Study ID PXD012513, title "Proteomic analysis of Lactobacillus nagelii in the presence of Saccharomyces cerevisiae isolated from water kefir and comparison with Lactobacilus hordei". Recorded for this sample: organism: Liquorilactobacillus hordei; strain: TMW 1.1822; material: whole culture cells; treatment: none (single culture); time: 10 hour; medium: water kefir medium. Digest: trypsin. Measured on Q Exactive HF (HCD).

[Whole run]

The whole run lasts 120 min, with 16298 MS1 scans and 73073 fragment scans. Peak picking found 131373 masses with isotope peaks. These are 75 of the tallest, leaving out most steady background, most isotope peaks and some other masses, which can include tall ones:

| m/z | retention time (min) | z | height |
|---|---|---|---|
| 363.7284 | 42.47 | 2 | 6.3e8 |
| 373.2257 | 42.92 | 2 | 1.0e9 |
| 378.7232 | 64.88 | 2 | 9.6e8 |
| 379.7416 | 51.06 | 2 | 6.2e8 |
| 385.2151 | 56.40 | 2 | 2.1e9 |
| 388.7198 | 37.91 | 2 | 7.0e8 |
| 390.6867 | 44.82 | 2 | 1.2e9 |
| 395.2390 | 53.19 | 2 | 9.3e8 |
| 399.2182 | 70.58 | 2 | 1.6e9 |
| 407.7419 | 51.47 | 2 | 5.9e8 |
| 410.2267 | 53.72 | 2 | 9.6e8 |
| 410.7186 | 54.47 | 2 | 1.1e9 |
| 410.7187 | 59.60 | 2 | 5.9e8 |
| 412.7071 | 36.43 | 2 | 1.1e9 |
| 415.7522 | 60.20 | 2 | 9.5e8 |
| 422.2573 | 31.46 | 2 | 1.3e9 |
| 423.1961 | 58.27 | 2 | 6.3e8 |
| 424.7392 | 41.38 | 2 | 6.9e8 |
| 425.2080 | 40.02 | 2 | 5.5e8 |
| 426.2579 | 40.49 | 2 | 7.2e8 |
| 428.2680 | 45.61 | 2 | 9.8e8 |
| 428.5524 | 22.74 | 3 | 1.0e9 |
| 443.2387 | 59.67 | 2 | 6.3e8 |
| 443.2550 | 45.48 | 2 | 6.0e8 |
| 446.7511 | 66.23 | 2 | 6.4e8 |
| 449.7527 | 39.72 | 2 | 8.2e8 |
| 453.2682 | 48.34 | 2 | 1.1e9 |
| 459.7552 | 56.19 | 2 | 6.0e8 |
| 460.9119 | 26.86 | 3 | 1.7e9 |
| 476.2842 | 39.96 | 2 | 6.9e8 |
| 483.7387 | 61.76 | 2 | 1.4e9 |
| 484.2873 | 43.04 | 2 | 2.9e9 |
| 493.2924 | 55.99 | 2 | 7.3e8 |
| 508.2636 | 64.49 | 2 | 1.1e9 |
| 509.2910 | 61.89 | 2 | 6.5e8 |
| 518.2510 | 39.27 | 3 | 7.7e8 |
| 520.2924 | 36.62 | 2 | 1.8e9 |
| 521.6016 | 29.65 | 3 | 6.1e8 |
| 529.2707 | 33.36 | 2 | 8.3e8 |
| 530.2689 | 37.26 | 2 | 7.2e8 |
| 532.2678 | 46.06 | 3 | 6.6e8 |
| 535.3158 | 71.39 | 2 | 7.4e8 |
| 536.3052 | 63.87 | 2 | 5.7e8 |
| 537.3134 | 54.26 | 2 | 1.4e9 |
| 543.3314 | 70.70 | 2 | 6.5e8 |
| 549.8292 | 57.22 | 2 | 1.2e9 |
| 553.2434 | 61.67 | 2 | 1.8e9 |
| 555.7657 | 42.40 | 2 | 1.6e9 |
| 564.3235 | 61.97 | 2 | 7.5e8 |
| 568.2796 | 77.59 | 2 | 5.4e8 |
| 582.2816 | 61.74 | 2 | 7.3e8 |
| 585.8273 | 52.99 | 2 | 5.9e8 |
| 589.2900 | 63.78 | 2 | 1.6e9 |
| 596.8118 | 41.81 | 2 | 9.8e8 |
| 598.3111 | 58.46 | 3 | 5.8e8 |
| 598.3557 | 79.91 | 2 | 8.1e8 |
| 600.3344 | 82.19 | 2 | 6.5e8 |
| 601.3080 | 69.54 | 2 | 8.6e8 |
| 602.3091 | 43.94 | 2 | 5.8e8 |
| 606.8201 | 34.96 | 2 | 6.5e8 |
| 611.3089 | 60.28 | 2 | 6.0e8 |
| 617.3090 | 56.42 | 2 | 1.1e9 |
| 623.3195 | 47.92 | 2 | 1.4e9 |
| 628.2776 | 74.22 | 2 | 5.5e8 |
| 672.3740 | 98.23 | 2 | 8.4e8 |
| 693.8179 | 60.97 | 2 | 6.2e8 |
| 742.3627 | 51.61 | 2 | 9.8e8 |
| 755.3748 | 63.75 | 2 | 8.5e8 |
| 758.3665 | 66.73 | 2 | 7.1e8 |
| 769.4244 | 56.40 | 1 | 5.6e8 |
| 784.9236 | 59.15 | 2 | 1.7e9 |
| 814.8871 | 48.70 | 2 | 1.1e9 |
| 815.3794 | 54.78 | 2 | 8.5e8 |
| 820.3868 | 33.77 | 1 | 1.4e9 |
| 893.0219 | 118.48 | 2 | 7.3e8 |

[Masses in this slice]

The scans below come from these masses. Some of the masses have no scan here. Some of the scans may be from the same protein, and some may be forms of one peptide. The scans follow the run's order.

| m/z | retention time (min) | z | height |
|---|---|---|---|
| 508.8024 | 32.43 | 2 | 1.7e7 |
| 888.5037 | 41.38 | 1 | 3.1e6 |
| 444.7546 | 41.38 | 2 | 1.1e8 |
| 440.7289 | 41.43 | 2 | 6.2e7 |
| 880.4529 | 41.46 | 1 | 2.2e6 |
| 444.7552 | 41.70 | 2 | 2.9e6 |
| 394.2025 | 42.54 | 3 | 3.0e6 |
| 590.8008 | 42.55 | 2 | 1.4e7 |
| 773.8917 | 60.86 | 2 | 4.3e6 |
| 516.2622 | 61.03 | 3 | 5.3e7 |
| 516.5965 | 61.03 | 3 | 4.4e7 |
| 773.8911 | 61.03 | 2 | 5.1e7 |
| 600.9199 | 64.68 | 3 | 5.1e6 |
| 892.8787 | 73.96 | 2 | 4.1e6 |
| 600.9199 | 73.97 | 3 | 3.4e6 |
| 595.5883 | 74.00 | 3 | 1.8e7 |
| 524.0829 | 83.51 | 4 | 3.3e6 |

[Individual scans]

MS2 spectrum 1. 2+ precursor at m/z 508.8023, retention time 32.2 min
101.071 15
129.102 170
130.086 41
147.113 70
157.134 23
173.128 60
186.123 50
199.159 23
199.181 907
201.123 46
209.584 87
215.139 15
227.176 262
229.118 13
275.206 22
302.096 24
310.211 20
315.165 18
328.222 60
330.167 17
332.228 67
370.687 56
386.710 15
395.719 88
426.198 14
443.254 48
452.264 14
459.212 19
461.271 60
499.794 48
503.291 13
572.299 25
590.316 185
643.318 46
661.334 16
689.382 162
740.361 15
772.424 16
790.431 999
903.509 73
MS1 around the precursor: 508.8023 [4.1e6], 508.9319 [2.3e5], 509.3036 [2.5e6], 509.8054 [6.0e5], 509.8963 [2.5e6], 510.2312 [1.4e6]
Best candidate: LITVEEGKK (almost certain, 99%)
Peak identities: y1 at 147.113; y2 at 275.206; y3 at 332.228; y4 at 461.271; y5 at 590.316; y6 at 689.382; y7 at 790.431; y7^2+ at 395.719; y8 at 903.509; y8^2+ at 452.264; b2 at 227.176; b3 at 328.222; y1-H2O at 129.102; y1-NH3 at 130.086; y5-H2O at 572.299; y7-H2O at 772.424; y7-H2O^2+ at 386.710; b3-H2O at 310.211; a2 at 199.181; precursor-H2O^2+ at 499.794; TV-CO internal at 173.128; GK internal at 186.123; TV internal at 201.123; IT internal at 215.139; VE internal at 229.118; EGK internal at 315.165; TVE internal at 330.167; TVEE internal at 459.212

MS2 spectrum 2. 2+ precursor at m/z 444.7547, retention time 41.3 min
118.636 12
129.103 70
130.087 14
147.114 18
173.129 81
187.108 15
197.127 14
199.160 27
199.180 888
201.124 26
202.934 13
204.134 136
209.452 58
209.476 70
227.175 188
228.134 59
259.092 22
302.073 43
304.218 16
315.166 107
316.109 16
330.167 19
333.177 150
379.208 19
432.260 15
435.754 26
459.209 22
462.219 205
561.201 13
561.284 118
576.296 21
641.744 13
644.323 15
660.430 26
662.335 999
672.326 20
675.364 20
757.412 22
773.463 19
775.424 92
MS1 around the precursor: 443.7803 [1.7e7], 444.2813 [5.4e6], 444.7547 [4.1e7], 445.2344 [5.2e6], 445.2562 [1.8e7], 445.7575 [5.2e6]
Relative to scan 1, this peptide measures about 128.10 Da lighter. The peaks in common include scan 1's b2 and y1. Moved by the same mass: that scan's y3 to 204.134 (y2 here), y4 to 333.177 (y3 here), y5 to 462.219 (y4 here), y6 to 561.284 (y5 here), y7 to 662.335 (y6 here).
Best candidate: LITVEEGK (almost certain, 99%)
Peak identities: y1 at 147.114; y2 at 204.134; y3 at 333.177; y4 at 462.219; y5 at 561.284; y6 at 662.335; y7 at 775.424; b2 at 227.175; y1-H2O at 129.103; y1-NH3 at 130.087; y2-NH3 at 187.108; y3-H2O at 315.166; y6-H2O at 644.323; y7-H2O at 757.412; y7-H2O^2+ at 379.208; a2 at 199.180; precursor-H2O^2+ at 435.754; TV-CO internal at 173.129; TV internal at 201.124; EE internal at 259.092; TVE internal at 330.167; TVEE internal at 459.209

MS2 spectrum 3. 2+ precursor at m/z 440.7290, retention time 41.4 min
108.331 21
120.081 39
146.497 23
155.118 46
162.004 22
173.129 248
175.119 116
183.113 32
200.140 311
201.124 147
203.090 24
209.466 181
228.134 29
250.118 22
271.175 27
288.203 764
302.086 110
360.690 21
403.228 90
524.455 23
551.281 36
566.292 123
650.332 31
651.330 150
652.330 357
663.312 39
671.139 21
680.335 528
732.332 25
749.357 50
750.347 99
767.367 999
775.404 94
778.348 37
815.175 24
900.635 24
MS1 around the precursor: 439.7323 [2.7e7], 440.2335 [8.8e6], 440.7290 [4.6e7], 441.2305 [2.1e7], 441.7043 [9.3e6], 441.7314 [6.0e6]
Best candidate: ISNYDLR (almost certain, 99%)
Peak identities: y1 at 175.119; y2 at 288.203; y3 at 403.228; y4 at 566.292; y5 at 680.335; y6 at 767.367; b2 at 201.124; y2-NH3 at 271.175; y5-NH3 at 663.312; y6-H2O at 749.357; y6-NH3 at 750.347; b2-H2O at 183.113; a2 at 173.129

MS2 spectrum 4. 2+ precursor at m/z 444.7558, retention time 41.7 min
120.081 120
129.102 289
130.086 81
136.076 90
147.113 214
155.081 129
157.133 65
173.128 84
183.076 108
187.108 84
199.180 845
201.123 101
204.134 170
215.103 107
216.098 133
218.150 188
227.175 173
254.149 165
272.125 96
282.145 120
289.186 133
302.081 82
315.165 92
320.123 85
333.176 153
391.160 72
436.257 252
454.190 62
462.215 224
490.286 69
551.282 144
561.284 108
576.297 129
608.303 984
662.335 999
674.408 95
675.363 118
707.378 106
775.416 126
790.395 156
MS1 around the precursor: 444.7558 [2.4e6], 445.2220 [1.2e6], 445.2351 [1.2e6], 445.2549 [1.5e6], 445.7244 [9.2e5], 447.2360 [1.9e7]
The same precursor as scan 2 and at about the same time. The peaks in common include that scan's b2, y1, y2, y3, y4, y5, y6 and y7.
Best candidate: LITVEEGK (almost certain, 99%)
Peak identities: y1 at 147.113; y2 at 204.134; y3 at 333.176; y4 at 462.215; y5 at 561.284; y6 at 662.335; y7 at 775.416; b2 at 227.175; y1-H2O at 129.102; y1-NH3 at 130.086; y2-NH3 at 187.108; y3-H2O at 315.165; a2 at 199.180; TV-CO internal at 173.128; TV internal at 201.123

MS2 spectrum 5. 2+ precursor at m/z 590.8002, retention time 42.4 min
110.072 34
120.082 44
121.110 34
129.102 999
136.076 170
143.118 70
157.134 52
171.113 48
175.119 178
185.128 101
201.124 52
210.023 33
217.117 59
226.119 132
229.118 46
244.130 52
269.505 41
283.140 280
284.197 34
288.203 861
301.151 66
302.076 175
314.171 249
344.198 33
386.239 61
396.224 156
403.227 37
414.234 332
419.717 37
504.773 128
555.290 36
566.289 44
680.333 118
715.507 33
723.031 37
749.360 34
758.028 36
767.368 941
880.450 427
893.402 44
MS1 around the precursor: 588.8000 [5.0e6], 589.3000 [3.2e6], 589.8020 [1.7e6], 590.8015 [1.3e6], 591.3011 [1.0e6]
Relative to scan 3, the neutral mass is about 300.14 Da heavier. Shared peaks include that scan's y1, y2, y3, y4, y5 and y6.
Best candidate: GDKISNYDLR (almost certain, 99%)
Peak identities: y1 at 175.119; y2 at 288.203; y3 at 403.227; y4 at 566.289; y5 at 680.333; y6 at 767.368; y7 at 880.450; y8^2+ at 504.773; b3 at 301.151; b4 at 414.234; b8 at 893.402; y6-H2O at 749.360; b3-H2O at 283.140; b4-H2O at 396.224; a4 at 386.239; IS internal at 201.124; DL internal at 229.118; DK internal at 244.130; Imm-Y at 136.076

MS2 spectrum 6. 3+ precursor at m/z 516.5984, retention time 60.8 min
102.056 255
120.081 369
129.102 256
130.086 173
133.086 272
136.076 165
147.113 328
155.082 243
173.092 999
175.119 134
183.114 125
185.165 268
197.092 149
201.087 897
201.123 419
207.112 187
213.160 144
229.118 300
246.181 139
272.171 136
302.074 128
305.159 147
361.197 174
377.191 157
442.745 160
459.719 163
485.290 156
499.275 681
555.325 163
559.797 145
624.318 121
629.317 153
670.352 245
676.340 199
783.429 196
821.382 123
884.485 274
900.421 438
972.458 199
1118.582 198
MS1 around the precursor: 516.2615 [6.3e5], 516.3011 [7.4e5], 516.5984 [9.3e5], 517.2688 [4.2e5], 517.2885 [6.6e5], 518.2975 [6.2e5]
Best candidate: AEVESFTLDHTAVK via the M+1 peak (almost certain, 99%)
Peak identities: y1 at 147.113; y2 at 246.181; y5 at 555.325; y6 at 670.352; y7 at 783.429; y8 at 884.485; y8^2+ at 442.745; y10 at 1118.582; y10^2+ at 559.797; y11^2+ at 624.318; b2 at 201.087; y1-H2O at 129.102; y1-NH3 at 130.086; y4-NH3^2+ at 201.123; a2 at 173.092; EV internal at 229.118; Imm-E at 102.056; Imm-F at 120.081

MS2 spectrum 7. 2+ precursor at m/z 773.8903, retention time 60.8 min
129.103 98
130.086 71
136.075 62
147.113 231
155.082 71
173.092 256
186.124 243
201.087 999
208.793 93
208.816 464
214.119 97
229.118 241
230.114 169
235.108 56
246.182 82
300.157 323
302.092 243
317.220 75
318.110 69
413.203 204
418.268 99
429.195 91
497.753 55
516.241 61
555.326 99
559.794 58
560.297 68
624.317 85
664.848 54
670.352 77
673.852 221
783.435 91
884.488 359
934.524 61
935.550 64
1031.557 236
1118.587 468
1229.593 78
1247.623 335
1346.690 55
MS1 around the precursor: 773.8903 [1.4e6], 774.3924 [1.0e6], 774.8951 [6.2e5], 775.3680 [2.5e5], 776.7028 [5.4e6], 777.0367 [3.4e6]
Best candidate: AEVESFTLDHTAVK (almost certain, 99%)
Peak identities: y1 at 147.113; y2 at 246.182; y3 at 317.220; y4 at 418.268; y5 at 555.326; y6 at 670.352; y7 at 783.435; y8 at 884.488; y9 at 1031.557; y10 at 1118.587; y10^2+ at 559.794; y11 at 1247.623; y11^2+ at 624.317; y12 at 1346.690; y12^2+ at 673.852; b2 at 201.087; b3 at 300.157; b4 at 429.195; y1-H2O at 129.103; y1-NH3 at 130.086; y12-H2O^2+ at 664.848; a2 at 173.092; EV internal at 229.118; SF internal at 235.108; y10^2+ 13C at 560.297

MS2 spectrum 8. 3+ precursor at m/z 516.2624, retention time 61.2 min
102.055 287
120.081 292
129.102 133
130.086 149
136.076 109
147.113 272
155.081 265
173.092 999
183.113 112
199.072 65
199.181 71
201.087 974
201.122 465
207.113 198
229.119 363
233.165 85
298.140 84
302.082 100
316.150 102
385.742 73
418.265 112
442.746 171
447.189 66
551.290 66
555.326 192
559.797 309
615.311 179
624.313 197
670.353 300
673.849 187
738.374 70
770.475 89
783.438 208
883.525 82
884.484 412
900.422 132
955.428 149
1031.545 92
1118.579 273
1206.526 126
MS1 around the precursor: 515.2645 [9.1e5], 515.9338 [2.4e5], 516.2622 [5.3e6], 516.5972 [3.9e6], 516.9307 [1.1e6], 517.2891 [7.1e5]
The same neutral mass as scan 7, in a different charge state and at about the same time. Shared peaks include that scan's y6, y7, y8, y9, y10, y10^2+, y11^2+ and y12^2+.
Best candidate: AEVESFTLDHTAVK (almost certain, 99%)
Peak identities: y1 at 147.113; y4 at 418.265; y5 at 555.326; y6 at 670.353; y7 at 783.438; y8 at 884.484; y8^2+ at 442.746; y9 at 1031.545; y10 at 1118.579; y10^2+ at 559.797; y11^2+ at 624.313; y12^2+ at 673.849; y13^2+ at 738.374; b2 at 201.087; y1-H2O at 129.102; y1-NH3 at 130.086; y4-NH3^2+ at 201.122; y11-H2O^2+ at 615.311; a2 at 173.092; EV internal at 229.119; VES-H2O internal at 298.140; VES internal at 316.150; Imm-E at 102.055; Imm-F at 120.081

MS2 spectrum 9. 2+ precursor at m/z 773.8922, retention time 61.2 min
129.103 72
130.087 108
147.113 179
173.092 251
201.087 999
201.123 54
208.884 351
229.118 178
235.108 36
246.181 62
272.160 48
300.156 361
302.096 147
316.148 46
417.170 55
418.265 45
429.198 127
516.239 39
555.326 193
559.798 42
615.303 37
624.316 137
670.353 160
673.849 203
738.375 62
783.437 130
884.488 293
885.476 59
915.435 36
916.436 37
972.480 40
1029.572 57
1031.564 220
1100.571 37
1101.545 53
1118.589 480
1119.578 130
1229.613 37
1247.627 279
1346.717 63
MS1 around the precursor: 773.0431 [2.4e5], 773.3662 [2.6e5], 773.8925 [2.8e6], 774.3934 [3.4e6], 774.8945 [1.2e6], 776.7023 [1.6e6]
Same precursor as scan 7 and at about the same time. Recurring here: scan 7's y8, y9, y10, y10^2+, y11, y11^2+, y12 and y12^2+.
Best candidate: AEVESFTLDHTAVK (almost certain, 99%)
Peak identities: y1 at 147.113; y2 at 246.181; y4 at 418.265; y5 at 555.326; y6 at 670.353; y7 at 783.437; y8 at 884.488; y9 at 1031.564; y10 at 1118.589; y10^2+ at 559.798; y11 at 1247.627; y11^2+ at 624.316; y12 at 1346.717; y12^2+ at 673.849; y13^2+ at 738.375; b2 at 201.087; b3 at 300.156; b4 at 429.198; b5 at 516.239; y1-H2O at 129.103; y1-NH3 at 130.087; y10-H2O at 1100.571; y10-NH3 at 1101.545; y11-H2O at 1229.613; y11-H2O^2+ at 615.303; a2 at 173.092; a3 at 272.160; EV-CO internal at 201.123; EV internal at 229.118; SF internal at 235.108

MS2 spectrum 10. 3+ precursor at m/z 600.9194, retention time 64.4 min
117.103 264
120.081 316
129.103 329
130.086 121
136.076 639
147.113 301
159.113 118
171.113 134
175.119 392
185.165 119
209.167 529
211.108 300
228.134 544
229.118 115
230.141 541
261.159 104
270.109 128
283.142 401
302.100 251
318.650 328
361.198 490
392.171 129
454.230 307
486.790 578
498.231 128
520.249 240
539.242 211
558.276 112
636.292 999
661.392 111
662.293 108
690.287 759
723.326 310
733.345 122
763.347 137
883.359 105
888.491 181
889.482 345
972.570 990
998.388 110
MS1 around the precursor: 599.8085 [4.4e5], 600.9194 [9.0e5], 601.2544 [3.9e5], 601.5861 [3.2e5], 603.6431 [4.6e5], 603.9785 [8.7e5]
Best candidate: DRM[Oxidation]DGVIDC[Carbamidomethyl]SPFGC[Carbamidomethyl]R (almost certain, 99%)
Peak identities: y1 at 175.119; y3 at 392.171; y4 at 539.242; y5 at 636.292; y5^2+ at 318.650; y6 at 723.326; y7 at 883.359; y8 at 998.388; b6 at 690.287; a6 at 662.293; Imm-F at 120.081

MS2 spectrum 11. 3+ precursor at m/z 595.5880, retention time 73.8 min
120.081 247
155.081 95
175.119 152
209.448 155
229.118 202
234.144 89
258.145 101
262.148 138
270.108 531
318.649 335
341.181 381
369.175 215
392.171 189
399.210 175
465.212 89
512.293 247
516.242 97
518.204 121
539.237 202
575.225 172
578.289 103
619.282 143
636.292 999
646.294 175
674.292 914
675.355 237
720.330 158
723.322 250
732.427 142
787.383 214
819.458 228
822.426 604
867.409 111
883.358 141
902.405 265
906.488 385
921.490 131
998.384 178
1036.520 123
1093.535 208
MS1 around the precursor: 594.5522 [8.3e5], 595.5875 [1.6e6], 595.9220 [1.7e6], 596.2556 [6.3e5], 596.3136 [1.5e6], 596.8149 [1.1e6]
Relative to scan 10, this peptide measures about 15.99 Da lighter. The peaks in common include scan 10's y1, y3, y4, y5, y5^2+, y6, y7 and y8. Shifted by that mass: scan 10's b6 to 674.292.
Best candidate: DRMDGVIDC[Carbamidomethyl]SPFGC[Carbamidomethyl]R (almost certain, 99%)
Peak identities: y1 at 175.119; y3 at 392.171; y4 at 539.237; y5 at 636.292; y5^2+ at 318.649; y6 at 723.322; y7 at 883.358; y8 at 998.384; b4 at 518.204; b5 at 575.225; b6 at 674.292; b7 at 787.383; b8 at 902.405; a6 at 646.294; ID internal at 229.118; Imm-F at 120.081

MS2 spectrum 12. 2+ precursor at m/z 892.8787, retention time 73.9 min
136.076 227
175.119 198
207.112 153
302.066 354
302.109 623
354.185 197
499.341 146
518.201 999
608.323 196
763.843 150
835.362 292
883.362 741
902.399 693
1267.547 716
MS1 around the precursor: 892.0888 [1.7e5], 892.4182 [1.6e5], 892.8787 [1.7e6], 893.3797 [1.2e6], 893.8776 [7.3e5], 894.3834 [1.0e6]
The same neutral mass as scan 11, in a different charge state and at about the same time. Recurring here: that scan's b4, b8, y1 and y7.
Best candidate: DRMDGVIDC[Carbamidomethyl]SPFGC[Carbamidomethyl]R (highly likely, 90%)
Peak identities: y1 at 175.119; y7 at 883.362; y11 at 1267.547; y14^2+ at 835.362; b4 at 518.201; b8 at 902.399

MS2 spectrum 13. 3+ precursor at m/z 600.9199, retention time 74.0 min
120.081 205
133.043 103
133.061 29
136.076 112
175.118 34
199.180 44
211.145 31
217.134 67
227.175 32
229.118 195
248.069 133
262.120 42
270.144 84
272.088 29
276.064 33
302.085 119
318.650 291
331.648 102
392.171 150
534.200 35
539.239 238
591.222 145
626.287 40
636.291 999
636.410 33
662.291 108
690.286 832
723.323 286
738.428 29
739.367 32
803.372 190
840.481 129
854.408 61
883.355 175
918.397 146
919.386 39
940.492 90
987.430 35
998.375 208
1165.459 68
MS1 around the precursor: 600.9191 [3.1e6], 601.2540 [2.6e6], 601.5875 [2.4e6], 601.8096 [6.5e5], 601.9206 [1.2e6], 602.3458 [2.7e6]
The same precursor as scan 10, but 10 min later. The peaks in common include that scan's y1, y3, y4, y5, y5^2+, y6, y7 and y8.
Best candidate: DRM[Oxidation]DGVIDC[Carbamidomethyl]SPFGC[Carbamidomethyl]R (almost certain, 99%)
Peak identities: y1 at 175.118; y3 at 392.171; y4 at 539.239; y5 at 636.291; y5^2+ at 318.650; y6 at 723.323; y7 at 883.355; y8 at 998.375; b4 at 534.200; b5 at 591.222; b6 at 690.286; b7 at 803.372; b8 at 918.397; b10 at 1165.459; b6-CH4SO at 626.287; b7-CH4SO at 739.367; a6 at 662.291; ID internal at 229.118; C[Carbamidomethyl]S internal at 248.069; DC[Carbamidomethyl] internal at 276.064; Imm-F at 120.081; Imm-C(cam) at 133.043

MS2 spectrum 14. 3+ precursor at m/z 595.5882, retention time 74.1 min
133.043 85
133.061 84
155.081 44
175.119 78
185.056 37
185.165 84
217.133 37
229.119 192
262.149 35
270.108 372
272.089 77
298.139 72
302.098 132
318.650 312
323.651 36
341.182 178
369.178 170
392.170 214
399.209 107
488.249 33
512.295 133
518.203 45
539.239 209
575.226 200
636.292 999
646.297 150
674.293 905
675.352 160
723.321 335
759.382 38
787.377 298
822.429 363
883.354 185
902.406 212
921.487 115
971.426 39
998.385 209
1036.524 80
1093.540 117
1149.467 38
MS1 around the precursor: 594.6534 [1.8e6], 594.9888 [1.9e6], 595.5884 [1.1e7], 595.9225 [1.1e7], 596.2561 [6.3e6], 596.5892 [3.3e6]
The same neutral mass as scan 12, at another charge and at about the same time. The peaks in common include scan 12's b4, b8, y1 and y7.
Best candidate: DRMDGVIDC[Carbamidomethyl]SPFGC[Carbamidomethyl]R (almost certain, 99%)
Peak identities: y1 at 175.119; y3 at 392.170; y4 at 539.239; y5 at 636.292; y5^2+ at 318.650; y6 at 723.321; y7 at 883.354; y8 at 998.385; b4 at 518.203; b5 at 575.226; b6 at 674.293; b7 at 787.377; b8 at 902.406; b10 at 1149.467; a6 at 646.297; a7 at 759.382; ID internal at 229.119; Imm-C(cam) at 133.043

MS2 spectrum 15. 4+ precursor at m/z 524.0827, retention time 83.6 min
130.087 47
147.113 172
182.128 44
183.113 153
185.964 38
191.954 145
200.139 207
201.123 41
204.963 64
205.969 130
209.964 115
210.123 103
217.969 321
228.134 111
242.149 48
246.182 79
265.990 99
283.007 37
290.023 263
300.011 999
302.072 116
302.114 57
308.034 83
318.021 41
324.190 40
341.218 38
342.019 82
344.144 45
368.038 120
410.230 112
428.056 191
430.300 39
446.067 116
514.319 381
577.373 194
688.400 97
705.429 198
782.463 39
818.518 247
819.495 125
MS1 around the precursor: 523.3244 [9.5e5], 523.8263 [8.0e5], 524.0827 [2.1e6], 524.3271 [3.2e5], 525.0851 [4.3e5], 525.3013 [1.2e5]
Best candidate: unknown

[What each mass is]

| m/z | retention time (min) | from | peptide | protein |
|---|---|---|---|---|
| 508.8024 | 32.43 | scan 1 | LITVEEGKK | luxS |
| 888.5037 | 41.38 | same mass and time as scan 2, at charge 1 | LITVEEGK | luxS |
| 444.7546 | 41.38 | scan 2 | LITVEEGK | luxS |
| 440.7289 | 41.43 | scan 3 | ISNYDLR | luxS |
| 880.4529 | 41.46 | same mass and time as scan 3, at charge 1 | ISNYDLR | luxS |
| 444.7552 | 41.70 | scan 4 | LITVEEGK | luxS |
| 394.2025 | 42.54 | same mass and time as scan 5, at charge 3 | GDKISNYDLR | luxS |
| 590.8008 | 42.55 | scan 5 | GDKISNYDLR | luxS |
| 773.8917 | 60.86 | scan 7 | AEVESFTLDHTAVK | luxS |
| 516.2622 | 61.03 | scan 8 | AEVESFTLDHTAVK | luxS |
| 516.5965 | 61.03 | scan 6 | AEVESFTLDHTAVK via the M+1 peak | luxS |
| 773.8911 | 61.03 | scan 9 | AEVESFTLDHTAVK | luxS |
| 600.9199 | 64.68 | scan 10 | DRM[Oxidation]DGVIDC[Carbamidomethyl]SPFGC[Carbamidomethyl]R | luxS |
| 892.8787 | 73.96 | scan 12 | DRMDGVIDC[Carbamidomethyl]SPFGC[Carbamidomethyl]R | luxS |
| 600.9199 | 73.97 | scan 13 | DRM[Oxidation]DGVIDC[Carbamidomethyl]SPFGC[Carbamidomethyl]R | luxS |
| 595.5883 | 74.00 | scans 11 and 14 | DRMDGVIDC[Carbamidomethyl]SPFGC[Carbamidomethyl]R | luxS |
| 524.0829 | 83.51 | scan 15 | unknown | - |

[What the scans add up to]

- Scans 1, 2, 3, 4, 5, 6, 7, 8, 9, 10, 11, 12, 13 and 14: 6 peptides of S-ribosylhomocysteine lyase (luxS, A0A3Q8CX78, Liquorilactobacillus hordei). These scans cover residues 2-15, 21-39 and 66-80 of its 156 residues.